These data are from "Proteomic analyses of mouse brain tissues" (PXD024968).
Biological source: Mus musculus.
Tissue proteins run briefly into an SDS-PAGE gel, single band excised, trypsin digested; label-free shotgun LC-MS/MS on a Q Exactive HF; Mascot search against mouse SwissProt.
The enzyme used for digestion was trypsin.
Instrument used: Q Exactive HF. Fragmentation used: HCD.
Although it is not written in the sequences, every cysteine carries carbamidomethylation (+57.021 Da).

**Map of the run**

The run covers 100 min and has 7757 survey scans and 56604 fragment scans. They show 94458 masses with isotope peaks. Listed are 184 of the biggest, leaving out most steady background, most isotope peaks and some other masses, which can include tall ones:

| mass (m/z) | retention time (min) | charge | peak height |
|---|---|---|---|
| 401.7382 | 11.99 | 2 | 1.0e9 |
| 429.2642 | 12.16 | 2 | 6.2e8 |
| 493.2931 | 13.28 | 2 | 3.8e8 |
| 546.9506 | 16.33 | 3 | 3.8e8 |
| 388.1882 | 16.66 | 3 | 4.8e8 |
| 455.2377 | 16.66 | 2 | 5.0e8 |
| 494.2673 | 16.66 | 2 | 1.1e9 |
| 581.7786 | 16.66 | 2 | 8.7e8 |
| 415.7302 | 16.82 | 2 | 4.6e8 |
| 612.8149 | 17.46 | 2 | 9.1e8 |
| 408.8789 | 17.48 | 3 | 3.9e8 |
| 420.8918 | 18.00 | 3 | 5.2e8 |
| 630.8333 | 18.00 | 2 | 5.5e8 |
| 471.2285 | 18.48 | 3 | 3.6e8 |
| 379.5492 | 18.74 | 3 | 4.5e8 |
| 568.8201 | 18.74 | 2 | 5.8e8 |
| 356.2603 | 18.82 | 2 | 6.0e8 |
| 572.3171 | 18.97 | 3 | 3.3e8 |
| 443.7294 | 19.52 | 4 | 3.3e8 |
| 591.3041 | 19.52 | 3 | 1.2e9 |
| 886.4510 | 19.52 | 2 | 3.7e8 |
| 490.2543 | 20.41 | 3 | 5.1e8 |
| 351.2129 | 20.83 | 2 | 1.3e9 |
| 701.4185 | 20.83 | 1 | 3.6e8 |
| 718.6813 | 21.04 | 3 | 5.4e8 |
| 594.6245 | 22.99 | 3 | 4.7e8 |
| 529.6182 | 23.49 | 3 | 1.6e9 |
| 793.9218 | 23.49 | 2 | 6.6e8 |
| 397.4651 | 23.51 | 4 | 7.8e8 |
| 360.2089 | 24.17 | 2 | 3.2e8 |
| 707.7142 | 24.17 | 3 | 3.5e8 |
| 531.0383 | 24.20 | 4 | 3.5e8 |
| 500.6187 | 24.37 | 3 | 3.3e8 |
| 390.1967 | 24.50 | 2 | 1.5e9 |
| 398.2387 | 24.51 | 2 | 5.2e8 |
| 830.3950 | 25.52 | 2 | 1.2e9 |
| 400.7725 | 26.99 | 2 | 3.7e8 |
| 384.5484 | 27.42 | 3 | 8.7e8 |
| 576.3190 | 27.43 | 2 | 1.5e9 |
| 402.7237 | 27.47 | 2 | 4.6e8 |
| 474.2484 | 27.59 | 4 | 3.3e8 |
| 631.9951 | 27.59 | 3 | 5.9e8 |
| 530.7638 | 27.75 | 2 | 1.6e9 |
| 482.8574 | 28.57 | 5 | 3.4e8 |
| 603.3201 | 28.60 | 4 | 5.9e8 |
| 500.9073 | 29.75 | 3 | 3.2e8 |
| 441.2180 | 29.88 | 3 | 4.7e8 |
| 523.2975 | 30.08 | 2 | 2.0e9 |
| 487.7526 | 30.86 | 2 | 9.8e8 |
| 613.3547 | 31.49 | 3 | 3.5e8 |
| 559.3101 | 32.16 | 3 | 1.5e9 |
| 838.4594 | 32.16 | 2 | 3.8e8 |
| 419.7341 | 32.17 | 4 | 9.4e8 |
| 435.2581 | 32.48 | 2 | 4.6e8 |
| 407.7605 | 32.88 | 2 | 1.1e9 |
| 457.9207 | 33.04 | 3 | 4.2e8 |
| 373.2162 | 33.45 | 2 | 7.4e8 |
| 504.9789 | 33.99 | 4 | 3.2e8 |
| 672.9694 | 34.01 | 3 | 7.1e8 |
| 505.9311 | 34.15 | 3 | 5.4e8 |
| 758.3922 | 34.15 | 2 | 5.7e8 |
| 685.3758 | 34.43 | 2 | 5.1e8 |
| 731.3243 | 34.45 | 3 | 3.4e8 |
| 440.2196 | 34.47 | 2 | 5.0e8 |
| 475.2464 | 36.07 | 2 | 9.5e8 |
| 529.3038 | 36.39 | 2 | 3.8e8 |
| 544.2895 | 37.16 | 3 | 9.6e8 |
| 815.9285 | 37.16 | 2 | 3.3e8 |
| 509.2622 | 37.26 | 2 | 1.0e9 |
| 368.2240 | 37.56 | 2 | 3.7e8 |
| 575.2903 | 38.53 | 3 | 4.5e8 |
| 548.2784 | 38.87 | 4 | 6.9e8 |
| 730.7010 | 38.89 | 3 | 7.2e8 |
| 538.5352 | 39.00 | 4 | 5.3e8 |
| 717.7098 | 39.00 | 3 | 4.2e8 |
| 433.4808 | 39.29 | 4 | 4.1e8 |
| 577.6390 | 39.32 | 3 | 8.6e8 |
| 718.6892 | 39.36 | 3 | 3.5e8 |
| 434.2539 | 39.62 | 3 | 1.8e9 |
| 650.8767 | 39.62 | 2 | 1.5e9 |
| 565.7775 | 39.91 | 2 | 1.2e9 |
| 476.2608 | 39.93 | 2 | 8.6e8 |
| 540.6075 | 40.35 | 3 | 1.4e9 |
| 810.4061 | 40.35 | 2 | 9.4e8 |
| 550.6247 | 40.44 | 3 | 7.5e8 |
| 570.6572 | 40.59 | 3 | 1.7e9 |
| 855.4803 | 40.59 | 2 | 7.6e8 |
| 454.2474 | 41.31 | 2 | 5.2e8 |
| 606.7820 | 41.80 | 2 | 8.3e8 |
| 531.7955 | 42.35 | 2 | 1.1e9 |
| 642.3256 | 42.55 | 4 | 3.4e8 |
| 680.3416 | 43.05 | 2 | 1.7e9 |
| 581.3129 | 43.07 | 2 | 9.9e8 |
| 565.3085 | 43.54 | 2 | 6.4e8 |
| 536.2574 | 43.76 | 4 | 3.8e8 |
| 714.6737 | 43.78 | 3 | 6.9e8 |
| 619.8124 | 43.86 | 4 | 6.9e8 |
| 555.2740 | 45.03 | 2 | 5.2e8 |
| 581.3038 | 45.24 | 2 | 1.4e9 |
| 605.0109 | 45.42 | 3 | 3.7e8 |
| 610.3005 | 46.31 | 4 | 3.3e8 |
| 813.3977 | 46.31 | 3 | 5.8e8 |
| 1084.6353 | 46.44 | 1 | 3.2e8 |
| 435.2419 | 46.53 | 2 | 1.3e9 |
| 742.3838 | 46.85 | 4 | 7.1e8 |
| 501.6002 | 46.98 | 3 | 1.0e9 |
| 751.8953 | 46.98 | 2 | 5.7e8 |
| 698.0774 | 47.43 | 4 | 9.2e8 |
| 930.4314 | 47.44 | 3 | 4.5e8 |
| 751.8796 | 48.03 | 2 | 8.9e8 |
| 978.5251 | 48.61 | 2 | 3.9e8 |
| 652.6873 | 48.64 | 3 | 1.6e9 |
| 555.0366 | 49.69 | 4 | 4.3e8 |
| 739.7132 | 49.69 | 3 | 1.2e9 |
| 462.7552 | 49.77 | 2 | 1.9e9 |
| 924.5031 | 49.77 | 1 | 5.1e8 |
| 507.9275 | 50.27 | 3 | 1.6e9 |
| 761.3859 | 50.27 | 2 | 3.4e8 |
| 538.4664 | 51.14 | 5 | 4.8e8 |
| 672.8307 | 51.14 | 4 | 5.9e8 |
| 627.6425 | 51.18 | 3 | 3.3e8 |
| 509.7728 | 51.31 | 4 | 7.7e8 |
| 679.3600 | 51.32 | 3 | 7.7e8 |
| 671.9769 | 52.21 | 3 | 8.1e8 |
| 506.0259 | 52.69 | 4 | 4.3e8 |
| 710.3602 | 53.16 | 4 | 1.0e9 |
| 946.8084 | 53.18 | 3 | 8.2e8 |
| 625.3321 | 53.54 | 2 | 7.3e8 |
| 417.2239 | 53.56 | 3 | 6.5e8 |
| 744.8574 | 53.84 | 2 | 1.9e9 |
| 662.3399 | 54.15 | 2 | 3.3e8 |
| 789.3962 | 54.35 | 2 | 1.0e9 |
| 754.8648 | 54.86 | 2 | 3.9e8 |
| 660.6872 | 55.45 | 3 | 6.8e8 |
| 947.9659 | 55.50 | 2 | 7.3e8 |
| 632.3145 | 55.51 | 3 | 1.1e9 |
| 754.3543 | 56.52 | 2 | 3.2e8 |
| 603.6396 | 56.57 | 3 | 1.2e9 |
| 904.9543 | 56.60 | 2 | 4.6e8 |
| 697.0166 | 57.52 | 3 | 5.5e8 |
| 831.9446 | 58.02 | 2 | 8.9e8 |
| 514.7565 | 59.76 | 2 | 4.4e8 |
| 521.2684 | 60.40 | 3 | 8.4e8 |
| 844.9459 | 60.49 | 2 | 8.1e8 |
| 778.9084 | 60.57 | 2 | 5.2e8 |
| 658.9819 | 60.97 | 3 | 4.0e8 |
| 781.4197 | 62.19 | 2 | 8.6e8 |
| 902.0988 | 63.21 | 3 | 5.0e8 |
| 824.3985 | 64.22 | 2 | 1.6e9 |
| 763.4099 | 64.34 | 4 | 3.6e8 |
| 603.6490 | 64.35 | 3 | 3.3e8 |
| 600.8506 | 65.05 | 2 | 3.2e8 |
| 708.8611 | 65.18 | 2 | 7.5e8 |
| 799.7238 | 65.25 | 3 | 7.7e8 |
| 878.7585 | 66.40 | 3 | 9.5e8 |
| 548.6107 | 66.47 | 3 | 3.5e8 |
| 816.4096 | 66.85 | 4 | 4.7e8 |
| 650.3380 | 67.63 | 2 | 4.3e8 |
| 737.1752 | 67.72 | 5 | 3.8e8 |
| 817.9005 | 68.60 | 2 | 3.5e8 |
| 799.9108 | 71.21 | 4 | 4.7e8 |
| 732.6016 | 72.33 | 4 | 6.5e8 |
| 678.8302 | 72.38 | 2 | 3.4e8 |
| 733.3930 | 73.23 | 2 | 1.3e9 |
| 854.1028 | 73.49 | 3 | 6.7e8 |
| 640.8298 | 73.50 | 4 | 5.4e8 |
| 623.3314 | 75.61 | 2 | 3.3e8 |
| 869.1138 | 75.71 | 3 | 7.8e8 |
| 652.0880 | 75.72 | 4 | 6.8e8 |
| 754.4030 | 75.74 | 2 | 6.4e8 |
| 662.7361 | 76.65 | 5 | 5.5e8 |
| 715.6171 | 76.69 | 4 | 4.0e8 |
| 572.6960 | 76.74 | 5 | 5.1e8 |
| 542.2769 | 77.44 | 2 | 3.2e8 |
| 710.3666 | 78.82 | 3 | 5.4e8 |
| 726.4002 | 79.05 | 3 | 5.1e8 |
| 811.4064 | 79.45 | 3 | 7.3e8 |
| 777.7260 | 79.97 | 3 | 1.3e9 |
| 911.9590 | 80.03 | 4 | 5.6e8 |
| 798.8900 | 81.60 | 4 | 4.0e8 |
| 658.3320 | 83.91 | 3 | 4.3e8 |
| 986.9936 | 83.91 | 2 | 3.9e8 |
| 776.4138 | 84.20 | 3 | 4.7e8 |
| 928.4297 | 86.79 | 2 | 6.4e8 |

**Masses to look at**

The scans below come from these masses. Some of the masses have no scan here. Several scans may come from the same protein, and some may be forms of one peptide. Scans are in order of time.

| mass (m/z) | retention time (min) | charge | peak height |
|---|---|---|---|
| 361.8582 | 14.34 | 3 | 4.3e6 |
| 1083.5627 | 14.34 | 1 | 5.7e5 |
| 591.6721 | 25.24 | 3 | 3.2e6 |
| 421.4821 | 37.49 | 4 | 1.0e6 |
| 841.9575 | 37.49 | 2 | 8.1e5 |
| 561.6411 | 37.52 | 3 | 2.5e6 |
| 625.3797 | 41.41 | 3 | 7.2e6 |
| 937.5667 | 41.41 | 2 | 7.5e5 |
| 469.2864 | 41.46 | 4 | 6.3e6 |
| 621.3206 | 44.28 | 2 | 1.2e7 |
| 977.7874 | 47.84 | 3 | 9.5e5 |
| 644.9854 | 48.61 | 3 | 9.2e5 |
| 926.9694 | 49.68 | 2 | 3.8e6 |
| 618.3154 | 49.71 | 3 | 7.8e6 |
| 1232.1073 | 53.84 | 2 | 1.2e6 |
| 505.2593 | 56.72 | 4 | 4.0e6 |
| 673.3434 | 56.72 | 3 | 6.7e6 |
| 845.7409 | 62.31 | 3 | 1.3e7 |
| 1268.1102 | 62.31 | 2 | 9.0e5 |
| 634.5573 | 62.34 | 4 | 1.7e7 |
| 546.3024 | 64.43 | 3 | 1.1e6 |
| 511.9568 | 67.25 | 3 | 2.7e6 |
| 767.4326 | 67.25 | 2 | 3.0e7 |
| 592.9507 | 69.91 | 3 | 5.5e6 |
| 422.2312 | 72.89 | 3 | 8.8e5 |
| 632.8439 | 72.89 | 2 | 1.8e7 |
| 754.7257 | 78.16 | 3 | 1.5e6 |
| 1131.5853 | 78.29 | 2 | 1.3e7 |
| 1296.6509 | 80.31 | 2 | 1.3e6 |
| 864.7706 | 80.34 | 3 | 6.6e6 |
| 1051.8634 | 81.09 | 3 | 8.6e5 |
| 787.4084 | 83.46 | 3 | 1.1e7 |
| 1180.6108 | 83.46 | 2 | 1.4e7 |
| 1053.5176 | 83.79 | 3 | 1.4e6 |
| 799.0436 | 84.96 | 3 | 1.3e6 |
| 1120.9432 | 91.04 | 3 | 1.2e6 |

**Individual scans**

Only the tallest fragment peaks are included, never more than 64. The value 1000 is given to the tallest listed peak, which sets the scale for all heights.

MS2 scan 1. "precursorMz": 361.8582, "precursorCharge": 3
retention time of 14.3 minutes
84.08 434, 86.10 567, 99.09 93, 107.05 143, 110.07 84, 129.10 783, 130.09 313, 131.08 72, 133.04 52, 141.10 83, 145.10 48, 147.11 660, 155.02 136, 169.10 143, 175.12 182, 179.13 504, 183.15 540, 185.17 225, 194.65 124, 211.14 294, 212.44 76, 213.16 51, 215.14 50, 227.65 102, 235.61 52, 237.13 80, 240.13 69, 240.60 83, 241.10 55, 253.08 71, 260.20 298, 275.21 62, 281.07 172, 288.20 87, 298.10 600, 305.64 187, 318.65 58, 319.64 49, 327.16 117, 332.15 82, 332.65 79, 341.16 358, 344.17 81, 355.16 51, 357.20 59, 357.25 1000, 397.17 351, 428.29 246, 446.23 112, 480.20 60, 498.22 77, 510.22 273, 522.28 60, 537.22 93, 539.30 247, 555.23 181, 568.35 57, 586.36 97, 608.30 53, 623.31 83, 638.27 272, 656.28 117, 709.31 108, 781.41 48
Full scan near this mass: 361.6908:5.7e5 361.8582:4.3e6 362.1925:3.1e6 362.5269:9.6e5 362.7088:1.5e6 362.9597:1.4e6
Proposed peptide: CHVTGTAPIK
Confidence: confident, 99%
Protein: Titin (Ttn, A2ASS6)
Matched peaks:
- 147.11: y1+
- 260.20: y2+
- 357.25: y3+
- 179.13: y3++
- 428.29: y4+
- 586.36: y6+
- 298.10: b2+
- 397.17: b3+
- 498.22: b4+
- 555.23: b5+
- 656.28: b6+
- 129.10: y1-H2O+
- 130.09: y1-NH3+
- 568.35: y6-H2O+
- 480.20: b4-H2O+
- 240.60: b4-H2O++
- 537.22: b5-H2O+
- 638.27: b6-H2O+
- 319.64: b6-H2O++
- 709.31: b7-H2O+
- 355.16: b7-H2O++
- 133.04: a1+
- 141.10: AP-CO internal
- 169.10: AP internal
- 183.15: PI-CO internal
- 211.14: PI internal
- 237.13: HV internal
- 327.16: GTAP internal
- 84.08: immonium K-NH3
- 86.10: immonium L/I
- 110.07: immonium H

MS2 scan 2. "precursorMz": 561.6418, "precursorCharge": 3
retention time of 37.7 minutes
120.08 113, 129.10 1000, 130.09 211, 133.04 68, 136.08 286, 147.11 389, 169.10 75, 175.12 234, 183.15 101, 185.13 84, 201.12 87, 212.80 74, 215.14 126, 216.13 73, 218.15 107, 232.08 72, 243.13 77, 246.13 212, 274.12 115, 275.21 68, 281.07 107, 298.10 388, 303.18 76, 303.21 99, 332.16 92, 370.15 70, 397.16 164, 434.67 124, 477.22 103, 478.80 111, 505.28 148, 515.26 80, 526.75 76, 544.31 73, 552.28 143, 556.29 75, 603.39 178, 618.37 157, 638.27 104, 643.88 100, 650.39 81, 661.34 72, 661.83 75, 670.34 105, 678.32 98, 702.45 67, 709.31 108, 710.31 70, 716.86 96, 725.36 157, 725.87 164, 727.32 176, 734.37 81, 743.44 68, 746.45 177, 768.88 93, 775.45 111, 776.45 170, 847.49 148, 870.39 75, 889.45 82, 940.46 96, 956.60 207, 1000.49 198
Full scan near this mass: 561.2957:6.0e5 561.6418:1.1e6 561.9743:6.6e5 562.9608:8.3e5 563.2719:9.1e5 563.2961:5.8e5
Against scan 1, the neutral mass is about 599.35 Da heavier. Shared peaks include that scan's b2+, b3+ and y1+. Shifted by that mass, divided by the ion's charge: that scan's y3+ to 956.60 (y8+ here), y3++ to 478.80 (y8++ here).
Proposed peptide: CHVTGTAPIKITWAK
Confidence: confident, 99%
Protein: Titin (Ttn, A2ASS6)
Matched peaks:
- 147.11: y1+
- 218.15: y2+
- 505.28: y4+
- 618.37: y5+
- 746.45: y6+
- 956.60: y8+
- 478.80: y8++
- 643.88: y12++
- 298.10: b2+
- 397.16: b3+
- 727.32: b7+
- 129.10: y1-H2O+
- 130.09: y1-NH3+
- 201.12: y2-NH3+
- 638.27: b6-H2O+
- 709.31: b7-H2O+
- 133.04: a1+

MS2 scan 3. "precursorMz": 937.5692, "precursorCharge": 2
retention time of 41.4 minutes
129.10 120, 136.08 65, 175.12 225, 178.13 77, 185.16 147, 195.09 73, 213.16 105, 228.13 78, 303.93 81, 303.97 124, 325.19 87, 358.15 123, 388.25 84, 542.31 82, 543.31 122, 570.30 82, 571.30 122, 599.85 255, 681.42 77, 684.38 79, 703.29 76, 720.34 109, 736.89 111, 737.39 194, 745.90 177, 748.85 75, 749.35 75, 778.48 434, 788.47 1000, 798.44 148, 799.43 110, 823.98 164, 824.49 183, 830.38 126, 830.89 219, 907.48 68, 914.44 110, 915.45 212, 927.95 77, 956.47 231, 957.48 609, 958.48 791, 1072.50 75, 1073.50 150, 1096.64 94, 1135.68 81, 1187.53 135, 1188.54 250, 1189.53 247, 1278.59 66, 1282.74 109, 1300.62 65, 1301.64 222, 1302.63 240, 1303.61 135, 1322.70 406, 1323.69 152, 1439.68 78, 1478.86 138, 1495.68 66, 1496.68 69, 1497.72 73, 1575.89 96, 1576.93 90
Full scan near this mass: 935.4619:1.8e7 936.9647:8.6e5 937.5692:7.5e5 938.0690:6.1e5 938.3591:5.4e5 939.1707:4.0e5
Proposed peptide: VKAPPVFTQKPPPVGALK
Confidence: fairly confident, 90%
Protein: Titin (Ttn, A2ASS6)
Matched peaks:
- 388.25: y4+
- 681.42: y7+
- 778.48: y8+
- 1135.68: y11+
- 1282.74: y12+
- 1478.86: y14+
- 788.47: y15++
- 823.98: y16++
- 1096.64: b10+
- 129.10: y1-H2O+
- 228.13: VGA internal
- 325.19: PVGA internal

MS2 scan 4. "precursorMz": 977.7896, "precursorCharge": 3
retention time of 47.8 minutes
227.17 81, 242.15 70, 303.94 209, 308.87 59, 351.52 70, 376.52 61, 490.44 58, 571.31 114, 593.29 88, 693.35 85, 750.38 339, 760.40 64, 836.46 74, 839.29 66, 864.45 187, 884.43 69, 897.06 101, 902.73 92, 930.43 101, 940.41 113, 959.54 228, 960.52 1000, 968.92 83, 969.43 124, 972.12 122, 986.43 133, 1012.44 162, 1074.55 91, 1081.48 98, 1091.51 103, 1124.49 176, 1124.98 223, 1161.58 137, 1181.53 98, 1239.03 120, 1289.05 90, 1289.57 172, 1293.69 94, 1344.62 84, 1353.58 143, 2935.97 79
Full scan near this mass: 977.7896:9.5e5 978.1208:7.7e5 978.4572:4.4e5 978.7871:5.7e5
Proposed peptide: unknown

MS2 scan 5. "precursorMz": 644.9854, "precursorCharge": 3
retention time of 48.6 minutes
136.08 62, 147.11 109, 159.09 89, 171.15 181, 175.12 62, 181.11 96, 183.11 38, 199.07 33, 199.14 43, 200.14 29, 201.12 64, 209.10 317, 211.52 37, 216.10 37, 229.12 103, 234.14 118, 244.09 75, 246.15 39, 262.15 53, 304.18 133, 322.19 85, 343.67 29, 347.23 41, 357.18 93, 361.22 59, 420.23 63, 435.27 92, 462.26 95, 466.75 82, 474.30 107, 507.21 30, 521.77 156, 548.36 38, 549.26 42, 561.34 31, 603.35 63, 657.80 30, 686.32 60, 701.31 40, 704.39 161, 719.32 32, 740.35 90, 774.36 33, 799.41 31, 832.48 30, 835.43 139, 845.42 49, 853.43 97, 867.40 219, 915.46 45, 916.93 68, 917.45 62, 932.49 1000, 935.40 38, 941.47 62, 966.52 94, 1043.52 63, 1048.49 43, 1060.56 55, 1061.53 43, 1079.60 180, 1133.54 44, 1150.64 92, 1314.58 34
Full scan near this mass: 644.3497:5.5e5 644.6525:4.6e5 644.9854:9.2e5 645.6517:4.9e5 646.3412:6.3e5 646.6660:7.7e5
Proposed peptide: VVWFRNDSELHESWK with an M+1 precursor
Confidence: confident, 99%
Protein: Titin (Ttn, A2ASS6)
Matched peaks:
- 147.11: y1+
- 420.23: y3+
- 549.26: y4+
- 686.32: y5+
- 343.67: y5++
- 799.41: y6+
- 774.36: y12++
- 867.40: y13++
- 916.93: y14++
- 199.14: b2+
- 917.45: b7+
- 1133.54: b9+
- 171.15: a2+
- 159.09: immonium W

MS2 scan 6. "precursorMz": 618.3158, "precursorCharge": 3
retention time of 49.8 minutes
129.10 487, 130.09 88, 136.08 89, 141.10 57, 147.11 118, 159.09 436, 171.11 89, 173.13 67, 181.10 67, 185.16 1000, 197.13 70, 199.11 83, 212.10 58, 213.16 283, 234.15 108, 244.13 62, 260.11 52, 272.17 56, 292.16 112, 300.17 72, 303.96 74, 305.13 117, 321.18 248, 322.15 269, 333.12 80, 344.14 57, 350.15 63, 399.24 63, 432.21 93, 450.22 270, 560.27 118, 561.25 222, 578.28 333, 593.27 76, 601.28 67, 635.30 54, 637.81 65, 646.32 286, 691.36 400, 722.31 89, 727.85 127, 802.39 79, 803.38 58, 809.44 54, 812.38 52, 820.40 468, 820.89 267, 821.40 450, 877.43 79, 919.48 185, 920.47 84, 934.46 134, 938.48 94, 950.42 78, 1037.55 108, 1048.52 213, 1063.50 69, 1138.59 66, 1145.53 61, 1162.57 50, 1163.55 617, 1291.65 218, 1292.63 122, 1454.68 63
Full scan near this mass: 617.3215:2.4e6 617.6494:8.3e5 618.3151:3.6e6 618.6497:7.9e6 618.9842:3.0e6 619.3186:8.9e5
Proposed peptide: VLWYKDEVEIQESSK
Confidence: confident, 99%
Protein: Titin (Ttn, A2ASS6)
Matched peaks:
- 147.11: y1+
- 234.15: y2+
- 321.18: y3+
- 450.22: y4+
- 578.28: y5+
- 691.36: y6+
- 820.40: y7+
- 919.48: y8+
- 1048.52: y9+
- 1163.55: y10+
- 1291.65: y11+
- 646.32: y11++
- 1454.68: y12+
- 727.85: y12++
- 820.89: y13++
- 877.43: y14++
- 213.16: b2+
- 399.24: b3+
- 934.46: b7+
- 1162.57: b9+
- 129.10: y1-H2O+
- 130.09: y1-NH3+
- 432.21: y4-H2O+
- 560.27: y5-H2O+
- 561.25: y5-NH3+
- 802.39: y7-H2O+
- 803.38: y7-NH3+
- 1145.53: y10-H2O+
- 637.81: y11-NH3++
- 812.38: y13-NH3++
- 185.16: a2+
- 244.13: KD internal
- 272.17: LW-CO internal
- 292.16: YK internal
- 300.17: LW internal
- 322.15: WY-CO internal
- 344.14: DEV internal
- 350.15: WY internal
- 593.27: WYKD internal
- 136.08: immonium Y
- 159.09: immonium W
- 821.40: y13++ isotope

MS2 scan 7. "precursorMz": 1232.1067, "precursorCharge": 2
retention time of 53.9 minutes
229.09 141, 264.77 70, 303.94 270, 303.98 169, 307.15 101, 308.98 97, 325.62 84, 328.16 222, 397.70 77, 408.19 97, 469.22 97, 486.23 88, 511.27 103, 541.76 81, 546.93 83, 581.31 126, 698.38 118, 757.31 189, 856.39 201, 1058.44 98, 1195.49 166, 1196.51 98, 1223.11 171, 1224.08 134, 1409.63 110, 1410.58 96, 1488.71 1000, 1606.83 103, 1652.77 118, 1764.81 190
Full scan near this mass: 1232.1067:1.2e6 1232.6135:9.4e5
Proposed peptide: NNVASLVINKVDHSDVGEYTCK with an M+1 precursor
Confidence: fairly confident, 90%
Protein: Titin (Ttn, A2ASS6)
Matched peaks:
- 307.15: y2+
- 408.19: y3+
- 757.31: y6+
- 856.39: y7+
- 1058.44: y9+
- 1195.49: y10+
- 1764.81: y15+
- 229.09: b2+
- 328.16: b3+
- 486.23: b5+
- 698.38: b7+
- 1606.83: b15+
- 581.31: b6-H2O+
- 1223.11: p-NH3++

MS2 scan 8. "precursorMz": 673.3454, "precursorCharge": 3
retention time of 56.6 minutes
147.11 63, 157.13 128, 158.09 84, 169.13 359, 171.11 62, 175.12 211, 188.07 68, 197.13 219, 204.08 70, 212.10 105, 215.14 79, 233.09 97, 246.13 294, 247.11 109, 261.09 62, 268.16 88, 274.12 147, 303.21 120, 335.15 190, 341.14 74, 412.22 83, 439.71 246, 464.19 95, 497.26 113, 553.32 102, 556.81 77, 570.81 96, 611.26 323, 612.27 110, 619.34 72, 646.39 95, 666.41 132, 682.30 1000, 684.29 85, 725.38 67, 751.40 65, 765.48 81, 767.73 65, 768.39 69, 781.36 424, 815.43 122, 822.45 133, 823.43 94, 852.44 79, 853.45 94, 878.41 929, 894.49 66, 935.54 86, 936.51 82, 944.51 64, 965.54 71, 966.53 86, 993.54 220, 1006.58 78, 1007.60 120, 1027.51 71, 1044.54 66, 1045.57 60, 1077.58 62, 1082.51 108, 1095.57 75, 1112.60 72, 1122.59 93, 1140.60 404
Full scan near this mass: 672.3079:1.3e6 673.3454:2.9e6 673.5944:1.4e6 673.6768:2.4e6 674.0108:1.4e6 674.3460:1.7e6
Proposed peptide: LKDVHETLGFPVAFECR
Confidence: confident, 99%
Protein: Titin (Ttn, A2ASS6)
Matched peaks:
- 175.12: y1+
- 335.15: y2+
- 464.19: y3+
- 611.26: y4+
- 682.30: y5+
- 781.36: y6+
- 878.41: y7+
- 439.71: y7++
- 1082.51: y9+
- 823.43: b7+
- 412.22: b7++
- 936.51: b8+
- 993.54: b9+
- 1140.60: b10+
- 570.81: b10++
- 619.34: b11++
- 158.09: y1-NH3+
- 1122.59: b10-H2O+
- 965.54: a9+
- 1112.60: a10+
- 169.13: PV-CO internal
- 171.11: LG internal
- 197.13: PV internal
- 215.14: TL internal
- 268.16: PVA internal
- 966.53: a9+ isotope

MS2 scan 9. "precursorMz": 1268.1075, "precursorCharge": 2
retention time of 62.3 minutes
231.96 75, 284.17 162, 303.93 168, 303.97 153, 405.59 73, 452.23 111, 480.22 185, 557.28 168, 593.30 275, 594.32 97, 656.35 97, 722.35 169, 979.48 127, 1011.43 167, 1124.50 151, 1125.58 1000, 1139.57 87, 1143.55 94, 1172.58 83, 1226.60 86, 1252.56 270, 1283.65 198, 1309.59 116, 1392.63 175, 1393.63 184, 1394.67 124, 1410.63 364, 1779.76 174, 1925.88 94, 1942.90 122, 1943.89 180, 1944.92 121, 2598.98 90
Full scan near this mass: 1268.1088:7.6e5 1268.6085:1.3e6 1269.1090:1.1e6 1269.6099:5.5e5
Proposed peptide: GADVHLECELQGTPPFQVSWHK
Confidence: confident, 99%
Protein: Titin (Ttn, A2ASS6)
Matched peaks:
- 284.17: y2+
- 557.28: y4+
- 656.35: y5+
- 1125.58: y9+
- 1283.65: y11+
- 1942.90: y16+
- 480.22: b5+
- 593.30: b6+
- 722.35: b7+
- 1011.43: b9+
- 1124.50: b10+
- 1252.56: b11+
- 1309.59: b12+
- 1410.63: b13+
- 1394.67: y12-NH3+
- 1925.88: y16-NH3+
- 1392.63: b13-H2O+
- 1393.63: b13-NH3+
- 452.23: a5+

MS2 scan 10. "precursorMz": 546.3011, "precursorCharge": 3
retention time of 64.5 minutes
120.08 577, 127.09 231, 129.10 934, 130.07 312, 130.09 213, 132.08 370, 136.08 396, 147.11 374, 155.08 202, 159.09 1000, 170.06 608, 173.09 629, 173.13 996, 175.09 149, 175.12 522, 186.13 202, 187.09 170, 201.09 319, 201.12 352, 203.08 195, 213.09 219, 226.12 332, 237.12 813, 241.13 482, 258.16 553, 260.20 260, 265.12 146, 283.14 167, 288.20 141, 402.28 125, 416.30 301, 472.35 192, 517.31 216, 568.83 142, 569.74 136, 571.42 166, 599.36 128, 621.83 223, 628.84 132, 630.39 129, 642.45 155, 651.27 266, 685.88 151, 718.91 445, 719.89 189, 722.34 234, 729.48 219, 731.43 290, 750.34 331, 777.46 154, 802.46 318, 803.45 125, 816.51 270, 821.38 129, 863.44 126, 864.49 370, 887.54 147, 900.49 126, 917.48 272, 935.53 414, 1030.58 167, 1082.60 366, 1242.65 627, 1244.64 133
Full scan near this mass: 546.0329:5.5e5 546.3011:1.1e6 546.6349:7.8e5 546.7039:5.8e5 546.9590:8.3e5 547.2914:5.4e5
Proposed peptide: no confident match

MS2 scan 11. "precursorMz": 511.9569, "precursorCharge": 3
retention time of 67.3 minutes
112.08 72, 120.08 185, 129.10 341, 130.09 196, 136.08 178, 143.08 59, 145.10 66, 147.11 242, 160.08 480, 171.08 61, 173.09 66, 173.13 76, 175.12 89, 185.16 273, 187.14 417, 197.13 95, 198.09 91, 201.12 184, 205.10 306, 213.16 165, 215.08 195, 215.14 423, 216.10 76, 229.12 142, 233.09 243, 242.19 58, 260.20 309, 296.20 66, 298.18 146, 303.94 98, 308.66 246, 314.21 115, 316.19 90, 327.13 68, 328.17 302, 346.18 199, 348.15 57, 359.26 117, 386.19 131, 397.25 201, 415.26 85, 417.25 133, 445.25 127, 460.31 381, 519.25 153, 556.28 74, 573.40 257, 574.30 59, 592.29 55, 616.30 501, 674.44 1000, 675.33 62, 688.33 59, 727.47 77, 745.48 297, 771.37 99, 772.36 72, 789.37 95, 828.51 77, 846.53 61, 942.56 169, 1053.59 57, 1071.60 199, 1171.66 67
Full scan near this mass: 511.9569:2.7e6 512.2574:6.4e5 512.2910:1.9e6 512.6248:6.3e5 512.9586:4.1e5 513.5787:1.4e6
Proposed peptide: MTLVENTATLTVLK
Confidence: confident, 99%
Protein: Titin (Ttn, A2ASS6)
Matched peaks:
- 147.11: y1+
- 260.20: y2+
- 359.26: y3+
- 460.31: y4+
- 573.40: y5+
- 674.44: y6+
- 745.48: y7+
- 846.53: y8+
- 233.09: b2+
- 346.18: b3+
- 445.25: b4+
- 688.33: b6+
- 789.37: b7+
- 129.10: y1-H2O+
- 130.09: y1-NH3+
- 242.19: y2-H2O+
- 727.47: y7-H2O+
- 828.51: y8-H2O+
- 415.26: y8-NH3++
- 942.56: y9-H2O+
- 1071.60: y10-H2O+
- 1171.66: y11-NH3+
- 215.08: b2-H2O+
- 328.17: b3-H2O+
- 556.28: b5-H2O+
- 771.37: b7-H2O+
- 772.36: b7-NH3+
- 205.10: a2+
- 417.25: a4+
- 145.10: TA-CO internal
- 173.09: TA internal
- 173.13: TV-CO internal
- 185.16: LV-CO internal
- 187.14: TL-CO internal
- 197.13: TL-H2O internal
- 198.09: NT-H2O internal
- 201.12: TV internal
- 213.16: LV internal
- 215.14: TL internal
- 216.10: NT internal
- 229.12: VE internal
- 296.20: TLV-H2O internal
- 298.18: TLT-H2O internal
- 314.21: TLV internal
- 316.19: TLT internal

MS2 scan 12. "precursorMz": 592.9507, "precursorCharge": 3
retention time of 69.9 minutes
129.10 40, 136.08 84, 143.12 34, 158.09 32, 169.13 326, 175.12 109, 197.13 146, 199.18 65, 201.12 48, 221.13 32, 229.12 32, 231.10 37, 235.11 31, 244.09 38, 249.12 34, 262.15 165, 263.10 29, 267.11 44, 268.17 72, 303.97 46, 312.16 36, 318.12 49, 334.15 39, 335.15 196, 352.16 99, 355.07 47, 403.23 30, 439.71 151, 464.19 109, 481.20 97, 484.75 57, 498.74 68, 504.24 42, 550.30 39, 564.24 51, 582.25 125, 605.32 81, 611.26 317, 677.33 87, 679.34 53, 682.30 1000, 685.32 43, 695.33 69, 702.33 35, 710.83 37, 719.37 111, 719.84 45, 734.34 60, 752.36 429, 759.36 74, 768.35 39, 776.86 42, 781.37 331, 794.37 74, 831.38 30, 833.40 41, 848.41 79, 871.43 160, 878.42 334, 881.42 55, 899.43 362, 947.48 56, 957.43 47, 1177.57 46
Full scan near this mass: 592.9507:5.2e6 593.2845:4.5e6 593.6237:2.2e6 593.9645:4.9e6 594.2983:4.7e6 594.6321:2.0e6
Against scan 8, the neutral mass is about 241.18 Da lighter. The peaks in common include scan 8's y1+, y2+, y3+, y4+, y5+, y6+, y7+ and y7++. Moved by the same mass, divided by the ion's charge: that scan's b7+ to 582.25 (b5+ here), b8+ to 695.33 (b6+ here), b9+ to 752.36 (b7+ here), b10+ to 899.43 (b8+ here), b11++ to 498.74 (b9++ here).
Proposed peptide: DVHETLGFPVAFECR
Confidence: confident, 99%
Protein: Titin (Ttn, A2ASS6)
Matched peaks:
- 175.12: y1+
- 335.15: y2+
- 464.19: y3+
- 611.26: y4+
- 682.30: y5+
- 781.37: y6+
- 878.42: y7+
- 439.71: y7++
- 352.16: b3+
- 481.20: b4+
- 582.25: b5+
- 695.33: b6+
- 752.36: b7+
- 899.43: b8+
- 498.74: b9++
- 158.09: y1-NH3+
- 318.12: y2-NH3+
- 504.24: y8-H2O++
- 334.15: b3-H2O+
- 564.24: b5-H2O+
- 677.33: b6-H2O+
- 734.34: b7-H2O+
- 881.42: b8-H2O+
- 871.43: a8+
- 169.13: PV-CO internal
- 197.13: PV internal
- 231.10: ET internal
- 267.11: HE internal
- 268.17: PVA internal

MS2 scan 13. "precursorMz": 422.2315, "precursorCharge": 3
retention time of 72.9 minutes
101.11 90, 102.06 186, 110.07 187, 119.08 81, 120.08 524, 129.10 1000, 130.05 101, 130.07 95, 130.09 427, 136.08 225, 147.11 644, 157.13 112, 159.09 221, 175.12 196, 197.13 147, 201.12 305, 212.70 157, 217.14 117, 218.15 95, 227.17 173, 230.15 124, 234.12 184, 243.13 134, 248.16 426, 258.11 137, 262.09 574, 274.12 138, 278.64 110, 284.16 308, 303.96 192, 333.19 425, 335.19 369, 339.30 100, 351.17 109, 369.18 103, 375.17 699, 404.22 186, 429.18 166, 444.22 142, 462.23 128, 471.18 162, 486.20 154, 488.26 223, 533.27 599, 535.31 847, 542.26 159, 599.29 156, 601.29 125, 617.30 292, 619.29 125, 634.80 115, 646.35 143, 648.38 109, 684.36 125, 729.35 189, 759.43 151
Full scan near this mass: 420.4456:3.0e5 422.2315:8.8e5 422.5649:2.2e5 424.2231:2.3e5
Proposed peptide: TCILEILSSTK
Confidence: confident, 99%
Protein: Titin (Ttn, A2ASS6)
Matched peaks:
- 147.11: y1+
- 248.16: y2+
- 335.19: y3+
- 535.31: y5+
- 262.09: b2+
- 375.17: b3+
- 488.26: b4+
- 617.30: b5+
- 129.10: y1-H2O+
- 130.09: y1-NH3+
- 230.15: y2-H2O+
- 404.22: y4-H2O+
- 759.43: y7-H2O+
- 599.29: b5-H2O+
- 101.11: immonium K
- 102.06: immonium E

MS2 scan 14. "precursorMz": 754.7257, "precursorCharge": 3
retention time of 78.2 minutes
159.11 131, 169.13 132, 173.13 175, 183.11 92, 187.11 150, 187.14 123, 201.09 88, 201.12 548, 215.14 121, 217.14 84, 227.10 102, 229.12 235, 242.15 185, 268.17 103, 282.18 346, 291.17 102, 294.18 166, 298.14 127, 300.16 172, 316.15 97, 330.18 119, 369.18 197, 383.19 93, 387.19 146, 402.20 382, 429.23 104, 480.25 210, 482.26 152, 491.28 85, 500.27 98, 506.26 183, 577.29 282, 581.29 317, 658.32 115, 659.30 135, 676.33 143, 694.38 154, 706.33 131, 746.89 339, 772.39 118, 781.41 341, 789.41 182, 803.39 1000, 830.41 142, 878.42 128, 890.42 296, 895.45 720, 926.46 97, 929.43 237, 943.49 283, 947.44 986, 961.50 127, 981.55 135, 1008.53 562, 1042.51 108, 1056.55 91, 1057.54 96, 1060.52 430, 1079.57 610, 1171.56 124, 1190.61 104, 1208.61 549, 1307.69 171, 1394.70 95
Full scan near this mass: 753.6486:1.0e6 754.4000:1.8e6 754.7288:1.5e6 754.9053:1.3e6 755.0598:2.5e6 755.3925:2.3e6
Proposed peptide: ISFVDNIATLQLGSPEASQSGK
Confidence: confident, 99%
Protein: Titin (Ttn, A2ASS6)
Matched peaks:
- 291.17: y3+
- 506.26: y5+
- 577.29: y6+
- 706.33: y7+
- 803.39: y8+
- 402.20: y8++
- 890.42: y9+
- 947.44: y10+
- 1060.52: y11+
- 201.12: b2+
- 676.33: b6+
- 789.41: b7+
- 961.50: b9+
- 187.11: y2-NH3+
- 929.43: y10-H2O+
- 1042.51: y11-H2O+
- 1171.56: y12-NH3+
- 183.11: b2-H2O+
- 330.18: b3-H2O+
- 658.32: b6-H2O+
- 659.30: b6-NH3+
- 772.39: b7-NH3+
- 943.49: b9-H2O+
- 173.13: a2+
- 187.14: TL-CO internal
- 201.09: EA internal
- 215.14: TL internal
- 227.10: PE internal
- 242.15: LQ internal
- 298.14: PEA internal
Another precursor seems to contribute: LSVEALNSLTGEFK/2 at m/z 754.40, with y2+ 294.18, b4+ 429.23, y4+ 480.25, b5+ 500.27, y5+ 581.29, y6+ 694.38, y7+ 781.41, y8+ 895.45, y9+ 1008.53, y10+ 1079.57, y11+ 1208.61, y12+ 1307.69

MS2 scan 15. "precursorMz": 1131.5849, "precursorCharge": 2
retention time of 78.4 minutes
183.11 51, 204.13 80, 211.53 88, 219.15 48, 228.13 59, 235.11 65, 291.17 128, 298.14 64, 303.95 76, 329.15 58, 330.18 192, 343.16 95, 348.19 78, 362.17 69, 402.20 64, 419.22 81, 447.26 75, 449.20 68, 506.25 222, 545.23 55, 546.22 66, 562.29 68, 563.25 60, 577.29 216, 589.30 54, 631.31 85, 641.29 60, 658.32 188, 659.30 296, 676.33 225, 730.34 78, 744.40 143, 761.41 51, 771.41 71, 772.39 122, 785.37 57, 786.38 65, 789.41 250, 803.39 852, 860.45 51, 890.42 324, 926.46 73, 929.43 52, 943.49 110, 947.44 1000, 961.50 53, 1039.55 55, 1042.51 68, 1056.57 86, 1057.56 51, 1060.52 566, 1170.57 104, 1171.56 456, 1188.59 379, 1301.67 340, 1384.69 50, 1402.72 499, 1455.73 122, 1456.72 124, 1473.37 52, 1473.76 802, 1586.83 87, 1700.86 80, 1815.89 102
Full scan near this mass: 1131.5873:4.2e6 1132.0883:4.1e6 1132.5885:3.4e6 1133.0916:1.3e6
The same neutral mass as scan 14, at another charge and at about the same time. Recurring here: scan 14's b9+, y3+, y5+, y6+, y8+, y9+, y10+ and y11+.
Proposed peptide: ISFVDNIATLQLGSPEASQSGK
Confidence: confident, 99%
Protein: Titin (Ttn, A2ASS6)
Matched peaks:
- 204.13: y2+
- 291.17: y3+
- 419.22: y4+
- 506.25: y5+
- 577.29: y6+
- 803.39: y8+
- 890.42: y9+
- 947.44: y10+
- 1060.52: y11+
- 1188.59: y12+
- 1301.67: y13+
- 1402.72: y14+
- 1473.76: y15+
- 1586.83: y16+
- 1700.86: y17+
- 1815.89: y18+
- 348.19: b3+
- 447.26: b4+
- 562.29: b5+
- 676.33: b6+
- 789.41: b7+
- 860.45: b8+
- 961.50: b9+
- 402.20: y4-NH3+
- 785.37: y8-H2O+
- 929.43: y10-H2O+
- 1042.51: y11-H2O+
- 1170.57: y12-H2O+
- 1171.56: y12-NH3+
- 1384.69: y14-H2O+
- 1455.73: y15-H2O+
- 1456.72: y15-NH3+
- 183.11: b2-H2O+
- 330.18: b3-H2O+
- 658.32: b6-H2O+
- 659.30: b6-NH3+
- 771.41: b7-H2O+
- 772.39: b7-NH3+
- 943.49: b9-H2O+
- 1056.57: b10-H2O+
- 1057.56: b10-NH3+
- 228.13: NI internal
- 235.11: SF internal
- 298.14: PEA internal
- 329.15: VDN internal
- 343.16: DNI internal
- 362.17: FVD internal
- 449.20: SFVD internal

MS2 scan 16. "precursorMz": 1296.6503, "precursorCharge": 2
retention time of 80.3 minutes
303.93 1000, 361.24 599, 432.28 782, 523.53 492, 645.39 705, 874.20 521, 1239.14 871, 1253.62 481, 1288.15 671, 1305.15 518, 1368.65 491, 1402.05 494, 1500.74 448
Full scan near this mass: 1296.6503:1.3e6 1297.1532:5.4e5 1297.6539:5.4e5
Proposed peptide: DGVLLRDDENLQMSFVDNVATLK
Confidence: tentative, 60%
Other possibilities: something else [tentative, 40%]
Protein: Titin (Ttn, A2ASS6), if the peptide is right
Matched peaks:
- 361.24: y3+
- 432.28: y4+
- 645.39: y6+
- 1239.14: y22++
- 1368.65: b12+
- 1288.15: p-NH3++

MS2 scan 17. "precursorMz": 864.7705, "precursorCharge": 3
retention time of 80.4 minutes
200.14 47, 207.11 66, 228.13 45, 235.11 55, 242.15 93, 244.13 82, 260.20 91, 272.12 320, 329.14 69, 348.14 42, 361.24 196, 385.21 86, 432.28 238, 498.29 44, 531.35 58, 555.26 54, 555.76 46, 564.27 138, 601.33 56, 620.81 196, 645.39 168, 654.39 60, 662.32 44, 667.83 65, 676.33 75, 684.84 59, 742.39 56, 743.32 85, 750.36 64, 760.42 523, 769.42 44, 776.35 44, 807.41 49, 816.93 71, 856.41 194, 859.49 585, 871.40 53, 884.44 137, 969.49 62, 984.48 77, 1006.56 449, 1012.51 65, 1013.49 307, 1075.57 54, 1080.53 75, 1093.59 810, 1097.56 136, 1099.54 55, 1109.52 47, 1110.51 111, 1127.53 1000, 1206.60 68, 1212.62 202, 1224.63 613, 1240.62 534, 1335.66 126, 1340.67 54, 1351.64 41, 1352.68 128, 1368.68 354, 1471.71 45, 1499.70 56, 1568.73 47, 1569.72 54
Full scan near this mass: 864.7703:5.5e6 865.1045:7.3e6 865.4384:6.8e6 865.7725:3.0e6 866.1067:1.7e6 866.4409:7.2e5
Proposed peptide: DGVLLRDDENLQMSFVDNVATLK
Confidence: confident, 99%
Protein: Titin (Ttn, A2ASS6)
Matched peaks:
- 260.20: y2+
- 361.24: y3+
- 432.28: y4+
- 531.35: y5+
- 645.39: y6+
- 760.42: y7+
- 859.49: y8+
- 1006.56: y9+
- 1093.59: y10+
- 1224.63: y11+
- 1352.68: y12+
- 272.12: b3+
- 385.21: b4+
- 498.29: b5+
- 654.39: b6+
- 769.42: b7+
- 884.44: b8+
- 1013.49: b9+
- 1127.53: b10+
- 564.27: b10++
- 1240.62: b11+
- 620.81: b11++
- 1368.68: b12+
- 684.84: b12++
- 750.36: b13++
- 1075.57: y10-H2O+
- 1335.66: y12-NH3+
- 1109.52: b10-H2O+
- 1110.51: b10-NH3+
- 555.26: b10-H2O++
- 555.76: b10-NH3++
- 1351.64: b12-NH3+
- 676.33: b12-NH3++
- 1568.73: b14-H2O+
- 1569.72: b14-NH3+
- 244.13: a3+
- 1099.54: a10+
- 1212.62: a11+
- 1340.67: a12+
- 200.14: NL-CO internal
- 207.11: SF-CO internal
- 228.13: NL internal
- 235.11: SF internal
- 242.15: LQ internal
- 329.14: VDN internal

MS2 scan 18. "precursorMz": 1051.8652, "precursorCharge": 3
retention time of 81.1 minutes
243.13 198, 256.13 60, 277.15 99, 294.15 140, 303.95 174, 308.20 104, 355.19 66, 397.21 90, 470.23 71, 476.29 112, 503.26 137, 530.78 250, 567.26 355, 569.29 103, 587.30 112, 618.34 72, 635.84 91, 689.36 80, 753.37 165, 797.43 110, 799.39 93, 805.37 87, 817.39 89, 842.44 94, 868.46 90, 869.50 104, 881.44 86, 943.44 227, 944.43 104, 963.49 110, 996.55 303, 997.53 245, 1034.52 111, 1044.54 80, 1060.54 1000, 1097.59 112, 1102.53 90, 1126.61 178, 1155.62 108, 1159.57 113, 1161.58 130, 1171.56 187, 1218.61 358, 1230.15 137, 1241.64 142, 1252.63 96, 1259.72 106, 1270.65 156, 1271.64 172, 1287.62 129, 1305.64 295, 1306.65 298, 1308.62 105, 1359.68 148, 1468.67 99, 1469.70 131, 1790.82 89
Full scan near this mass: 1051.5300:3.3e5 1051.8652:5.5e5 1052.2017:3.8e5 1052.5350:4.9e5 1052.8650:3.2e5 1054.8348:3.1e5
Proposed peptide: LADTSVETGSPIVLEATYSGTPPISVSWM(+15.99)K with an M+1 precursor
Confidence: fairly confident, 90%
Protein: Titin (Ttn, A2ASS6)
Matched peaks:
- 294.15: y2+
- 567.26: y4+
- 753.37: y6+
- 963.49: y8+
- 1060.54: y9+
- 530.78: y9++
- 1161.58: y10+
- 1218.61: y11+
- 1305.64: y12+
- 587.30: b6+
- 817.39: b8+
- 1171.56: b12+
- 1270.65: b13+
- 503.26: y4-CH4SO+
- 689.36: y6-CH4SO+
- 996.55: y9-CH4SO+
- 1097.59: y10-CH4SO+
- 1241.64: y12-CH4SO+
- 1287.62: y12-H2O+
- 1159.57: y22-H2O++
- 470.23: b5-H2O+
- 569.29: b6-H2O+
- 799.39: b8-H2O+
- 943.44: b10-H2O+
- 1252.63: b13-H2O+
- 243.13: LE internal
- 256.13: GTP internal
- 308.20: PPI internal
- 1271.64: b13+ isotope
- 1306.65: y12+ isotope

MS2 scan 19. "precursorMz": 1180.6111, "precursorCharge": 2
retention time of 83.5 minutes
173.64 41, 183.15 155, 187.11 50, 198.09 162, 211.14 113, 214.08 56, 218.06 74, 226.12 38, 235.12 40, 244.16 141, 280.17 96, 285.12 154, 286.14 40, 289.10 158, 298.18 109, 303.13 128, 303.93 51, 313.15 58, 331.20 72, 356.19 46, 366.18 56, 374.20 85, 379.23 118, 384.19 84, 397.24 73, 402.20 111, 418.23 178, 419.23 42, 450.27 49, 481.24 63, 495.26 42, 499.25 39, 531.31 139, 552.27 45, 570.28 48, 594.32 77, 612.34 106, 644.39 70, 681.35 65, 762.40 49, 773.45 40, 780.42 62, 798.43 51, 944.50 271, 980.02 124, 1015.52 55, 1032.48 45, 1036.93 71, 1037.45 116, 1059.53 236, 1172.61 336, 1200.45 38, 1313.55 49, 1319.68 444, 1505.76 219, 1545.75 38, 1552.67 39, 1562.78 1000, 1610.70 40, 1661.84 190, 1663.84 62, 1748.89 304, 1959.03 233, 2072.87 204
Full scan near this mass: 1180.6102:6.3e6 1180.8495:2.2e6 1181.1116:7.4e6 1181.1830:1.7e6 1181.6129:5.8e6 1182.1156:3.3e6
Proposed peptide: VSGSAPISVGWFLDGNEIISSPK
Confidence: confident, 99%
Protein: Titin (Ttn, A2ASS6)
Matched peaks:
- 244.16: y2+
- 331.20: y3+
- 418.23: y4+
- 531.31: y5+
- 644.39: y6+
- 773.45: y7+
- 944.50: y9+
- 1059.53: y10+
- 1172.61: y11+
- 1319.68: y12+
- 1505.76: y13+
- 1562.78: y14+
- 1661.84: y15+
- 1748.89: y16+
- 1959.03: y18+
- 980.02: y18++
- 1015.52: y19++
- 187.11: b2+
- 402.20: b5+
- 499.25: b6+
- 612.34: b7+
- 798.43: b9+
- 1545.75: y14-NH3+
- 226.12: b3-H2O+
- 313.15: b4-H2O+
- 384.19: b5-H2O+
- 481.24: b6-H2O+
- 594.32: b7-H2O+
- 681.35: b8-H2O+
- 780.42: b9-H2O+
- 374.20: a5+
- 183.15: PI-CO internal
- 211.14: PI internal
- 280.17: PIS-H2O internal
- 286.14: LDG internal
- 298.18: PIS internal
- 303.13: SGSA internal
- 397.24: PISV internal

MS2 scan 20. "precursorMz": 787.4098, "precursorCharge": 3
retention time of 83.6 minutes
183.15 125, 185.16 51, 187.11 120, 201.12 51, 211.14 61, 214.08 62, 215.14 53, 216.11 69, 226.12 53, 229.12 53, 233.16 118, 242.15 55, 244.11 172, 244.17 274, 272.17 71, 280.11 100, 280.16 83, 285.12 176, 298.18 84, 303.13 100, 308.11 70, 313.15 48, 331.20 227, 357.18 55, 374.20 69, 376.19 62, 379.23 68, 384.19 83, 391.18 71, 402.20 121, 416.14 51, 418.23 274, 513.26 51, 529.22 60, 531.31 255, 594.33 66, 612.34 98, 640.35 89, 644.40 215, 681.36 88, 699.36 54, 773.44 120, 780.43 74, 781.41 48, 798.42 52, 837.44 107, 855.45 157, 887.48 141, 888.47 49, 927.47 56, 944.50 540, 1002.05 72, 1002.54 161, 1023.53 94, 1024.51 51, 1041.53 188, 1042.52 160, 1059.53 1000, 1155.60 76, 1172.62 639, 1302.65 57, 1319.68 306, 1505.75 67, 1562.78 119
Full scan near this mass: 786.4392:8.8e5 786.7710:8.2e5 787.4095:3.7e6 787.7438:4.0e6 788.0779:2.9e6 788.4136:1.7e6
The same neutral mass as scan 19, in a different charge state and at about the same time. Shared peaks include that scan's y6+, y7+, y9+, y10+, y11+, y12+, y13+ and y14+.
Proposed peptide: VSGSAPISVGWFLDGNEIISSPK
Confidence: confident, 99%
Protein: Titin (Ttn, A2ASS6)
Matched peaks:
- 244.17: y2+
- 331.20: y3+
- 418.23: y4+
- 531.31: y5+
- 644.40: y6+
- 773.44: y7+
- 887.48: y8+
- 944.50: y9+
- 1059.53: y10+
- 1172.62: y11+
- 1319.68: y12+
- 1505.75: y13+
- 1562.78: y14+
- 187.11: b2+
- 402.20: b5+
- 612.34: b7+
- 699.36: b8+
- 855.45: b10+
- 1041.53: b11+
- 927.47: y9-NH3+
- 1042.52: y10-NH3+
- 1155.60: y11-NH3+
- 1302.65: y12-NH3+
- 226.12: b3-H2O+
- 313.15: b4-H2O+
- 384.19: b5-H2O+
- 594.33: b7-H2O+
- 681.36: b8-H2O+
- 780.43: b9-H2O+
- 837.44: b10-H2O+
- 1023.53: b11-H2O+
- 374.20: a5+
- 781.41: p-H2O+++
- 183.15: PI-CO internal
- 201.12: IS internal
- 211.14: PI internal
- 216.11: GW-CO internal
- 229.12: LD internal
- 244.11: GW internal
- 280.16: PIS-H2O internal
- 298.18: PIS internal
- 303.13: SGSA internal
- 357.18: NEI internal
- 376.19: FLD internal
- 391.18: GWF internal
- 416.14: DGNE internal
- 640.35: PISVGW internal

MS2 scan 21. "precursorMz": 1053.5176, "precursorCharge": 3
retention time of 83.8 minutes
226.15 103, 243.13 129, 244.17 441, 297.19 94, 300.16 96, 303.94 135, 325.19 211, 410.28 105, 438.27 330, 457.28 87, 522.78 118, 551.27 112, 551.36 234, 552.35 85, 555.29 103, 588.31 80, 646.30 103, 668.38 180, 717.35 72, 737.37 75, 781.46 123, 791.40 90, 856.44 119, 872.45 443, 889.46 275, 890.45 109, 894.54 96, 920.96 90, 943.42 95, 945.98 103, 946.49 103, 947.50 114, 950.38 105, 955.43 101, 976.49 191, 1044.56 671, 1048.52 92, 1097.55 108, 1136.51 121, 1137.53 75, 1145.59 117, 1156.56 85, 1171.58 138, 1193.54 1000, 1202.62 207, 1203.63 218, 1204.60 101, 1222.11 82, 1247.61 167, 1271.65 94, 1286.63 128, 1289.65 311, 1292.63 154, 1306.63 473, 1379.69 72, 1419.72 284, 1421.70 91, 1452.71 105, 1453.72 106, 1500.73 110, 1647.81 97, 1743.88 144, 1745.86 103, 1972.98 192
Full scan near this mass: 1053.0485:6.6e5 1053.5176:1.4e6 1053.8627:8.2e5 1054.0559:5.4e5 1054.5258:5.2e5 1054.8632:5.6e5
Proposed peptide: unidentified

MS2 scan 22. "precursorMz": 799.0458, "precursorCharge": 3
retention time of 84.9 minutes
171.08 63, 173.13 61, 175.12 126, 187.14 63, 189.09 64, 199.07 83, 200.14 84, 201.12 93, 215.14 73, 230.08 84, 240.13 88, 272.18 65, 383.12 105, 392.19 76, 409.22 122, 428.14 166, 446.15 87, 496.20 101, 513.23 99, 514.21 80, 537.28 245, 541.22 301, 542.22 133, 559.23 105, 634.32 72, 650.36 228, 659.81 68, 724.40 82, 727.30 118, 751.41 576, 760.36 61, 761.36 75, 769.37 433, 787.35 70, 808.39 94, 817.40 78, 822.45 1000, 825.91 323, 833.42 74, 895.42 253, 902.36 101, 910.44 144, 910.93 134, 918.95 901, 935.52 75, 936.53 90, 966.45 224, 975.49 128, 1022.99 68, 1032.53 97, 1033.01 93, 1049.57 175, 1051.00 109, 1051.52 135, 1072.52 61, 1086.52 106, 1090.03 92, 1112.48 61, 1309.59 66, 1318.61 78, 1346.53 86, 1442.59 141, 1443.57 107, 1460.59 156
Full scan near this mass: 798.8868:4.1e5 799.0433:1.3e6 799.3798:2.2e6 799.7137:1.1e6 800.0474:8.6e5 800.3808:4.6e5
Proposed peptide: ESDNIWISYSENIATLQFSR, carrying a sodium ion in place of a proton (+21.982 Da) at an undetermined site
Confidence: fairly confident, 90%
Protein: Titin (Ttn, A2ASS6)
Matched peaks:
- 175.12: y1+
- 409.22: y3+
- 537.28: y4+
- 650.36: y5+
- 751.41: y6+
- 822.45: y7+
- 935.52: y8+
- 1049.57: y9+
- 769.37: y13++
- 825.91: y14++
- 918.95: y15++
- 975.49: y16++
- 1090.03: y18++
- 446.15: b4+
- 559.23: b5+
- 1460.59: b12+
- 392.19: y3-NH3+
- 760.36: y13-H2O++
- 817.40: y14-NH3++
- 910.44: y15-NH3++
- 199.07: b2-H2O+
- 428.14: b4-H2O+
- 541.22: b5-H2O+
- 727.30: b6-H2O+
- 1442.59: b12-H2O+
- 1443.57: b12-NH3+
- 189.09: a2+
- 173.13: IS-CO internal
- 187.14: TL-CO internal
- 201.12: IS internal
- 215.14: TL internal
- 230.08: DN internal

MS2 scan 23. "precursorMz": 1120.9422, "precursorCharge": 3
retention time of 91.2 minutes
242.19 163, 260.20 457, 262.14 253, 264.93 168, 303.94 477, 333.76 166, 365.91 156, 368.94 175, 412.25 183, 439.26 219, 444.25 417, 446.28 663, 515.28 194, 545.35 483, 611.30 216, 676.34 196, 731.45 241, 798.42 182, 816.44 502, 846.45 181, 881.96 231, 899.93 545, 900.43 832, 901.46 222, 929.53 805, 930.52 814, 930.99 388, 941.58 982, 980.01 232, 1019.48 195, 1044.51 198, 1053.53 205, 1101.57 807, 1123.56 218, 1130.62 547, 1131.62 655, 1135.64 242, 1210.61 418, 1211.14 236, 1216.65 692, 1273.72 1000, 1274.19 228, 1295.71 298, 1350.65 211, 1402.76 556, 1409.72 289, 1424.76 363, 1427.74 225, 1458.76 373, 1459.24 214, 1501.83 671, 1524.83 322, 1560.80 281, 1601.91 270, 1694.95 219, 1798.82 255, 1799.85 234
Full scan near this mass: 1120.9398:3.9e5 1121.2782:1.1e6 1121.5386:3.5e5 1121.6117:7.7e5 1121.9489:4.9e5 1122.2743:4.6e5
Proposed peptide: KLSDASTLIGDPVELQAVVEGFQPISVVWLK and a sodium ion in place of a proton (+21.982 Da), position not fixed by the fragments
Confidence: tentative, 40%
Other possibilities: something else [tentative, 60%]
Protein: Titin (Ttn, A2ASS6), if the peptide is right
Matched peaks:
- 260.20: y2+
- 446.28: y3+
- 545.35: y4+
- 731.45: y6+
- 941.58: y8+
- 1273.72: y11+
- 1402.76: y12+
- 1501.83: y13+
- 1130.62: y20++
- 1216.65: y22++
- 242.19: b2+
- 444.25: b4+
- 515.28: b5+
- 816.44: b8+
- 929.53: b9+
- 1101.57: b11+
- 980.01: b19++
- 1210.61: b23++
- 798.42: b8-H2O+
- 412.25: LQAV internal

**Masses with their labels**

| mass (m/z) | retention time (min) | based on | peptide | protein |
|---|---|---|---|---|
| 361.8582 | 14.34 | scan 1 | CHVTGTAPIK | Ttn |
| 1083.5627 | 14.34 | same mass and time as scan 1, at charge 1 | CHVTGTAPIK | Ttn |
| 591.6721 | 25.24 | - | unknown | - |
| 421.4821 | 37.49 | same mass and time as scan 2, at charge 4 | CHVTGTAPIKITWAK | Ttn |
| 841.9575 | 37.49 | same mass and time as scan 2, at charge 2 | CHVTGTAPIKITWAK | Ttn |
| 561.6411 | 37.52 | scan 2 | CHVTGTAPIKITWAK | Ttn |
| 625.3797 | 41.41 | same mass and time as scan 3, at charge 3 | VKAPPVFTQKPPPVGALK | Ttn |
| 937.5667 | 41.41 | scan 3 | VKAPPVFTQKPPPVGALK | Ttn |
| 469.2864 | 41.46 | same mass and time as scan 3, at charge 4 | VKAPPVFTQKPPPVGALK | Ttn |
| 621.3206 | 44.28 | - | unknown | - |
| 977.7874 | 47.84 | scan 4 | unknown | - |
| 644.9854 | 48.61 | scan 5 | VVWFRNDSELHESWK with an M+1 precursor | Ttn |
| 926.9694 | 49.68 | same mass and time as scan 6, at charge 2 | VLWYKDEVEIQESSK | Ttn |
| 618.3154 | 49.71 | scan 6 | VLWYKDEVEIQESSK | Ttn |
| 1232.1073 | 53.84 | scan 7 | NNVASLVINKVDHSDVGEYTCK with an M+1 precursor | Ttn |
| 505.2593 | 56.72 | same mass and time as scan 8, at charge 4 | LKDVHETLGFPVAFECR | Ttn |
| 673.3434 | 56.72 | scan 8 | LKDVHETLGFPVAFECR | Ttn |
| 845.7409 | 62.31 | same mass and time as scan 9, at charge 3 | GADVHLECELQGTPPFQVSWHK | Ttn |
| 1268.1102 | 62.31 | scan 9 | GADVHLECELQGTPPFQVSWHK | Ttn |
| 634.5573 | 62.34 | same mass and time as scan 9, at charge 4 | GADVHLECELQGTPPFQVSWHK | Ttn |
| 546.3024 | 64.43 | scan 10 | unknown | - |
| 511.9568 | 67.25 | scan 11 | MTLVENTATLTVLK | Ttn |
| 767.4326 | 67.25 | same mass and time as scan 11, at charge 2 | MTLVENTATLTVLK | Ttn |
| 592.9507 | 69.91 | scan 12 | DVHETLGFPVAFECR | Ttn |
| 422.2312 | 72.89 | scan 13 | TCILEILSSTK | Ttn |
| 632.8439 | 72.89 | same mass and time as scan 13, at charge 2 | TCILEILSSTK | Ttn |
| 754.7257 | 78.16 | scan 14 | ISFVDNIATLQLGSPEASQSGK | Ttn |
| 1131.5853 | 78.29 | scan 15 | ISFVDNIATLQLGSPEASQSGK | Ttn |
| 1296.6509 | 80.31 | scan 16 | DGVLLRDDENLQMSFVDNVATLK (uncertain) | Ttn, if the peptide is right |
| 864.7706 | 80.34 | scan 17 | DGVLLRDDENLQMSFVDNVATLK | Ttn |
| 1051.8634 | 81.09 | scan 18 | LADTSVETGSPIVLEATYSGTPPISVSWM(+15.99)K with an M+1 precursor | Ttn |
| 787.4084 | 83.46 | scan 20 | VSGSAPISVGWFLDGNEIISSPK | Ttn |
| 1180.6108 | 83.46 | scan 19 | VSGSAPISVGWFLDGNEIISSPK | Ttn |
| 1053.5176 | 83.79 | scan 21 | unknown | - |
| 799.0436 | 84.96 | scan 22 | ESDNIWISYSENIATLQFSR with a sodium ion in place of a proton (+21.982 Da) (unlocalised) | Ttn |
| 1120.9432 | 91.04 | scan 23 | KLSDASTLIGDPVELQAVVEGFQPISVVWLK + a sodium ion in place of a proton (+21.982 Da) (site open) (only a guess) | Ttn, if the peptide is right |

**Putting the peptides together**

- Scans 1, 2, 3, 5, 6, 7, 8, 9, 11, 12, 13, 14, 15, 17, 18, 19, 20 and 22: 16 peptides of Titin (Ttn, A2ASS6). These scans cover residues 6928-6938, 7099-7121, 7284-7298, 7342-7359, 7488-7509, 7652-7674, 7821-7850, 7960-7981, 8010-8026, 8121-8135, 8148-8161, 8225-8239, 8301-8322 and 8423-8442 of its 35213 residues. Scans 16 and 23 may belong here too.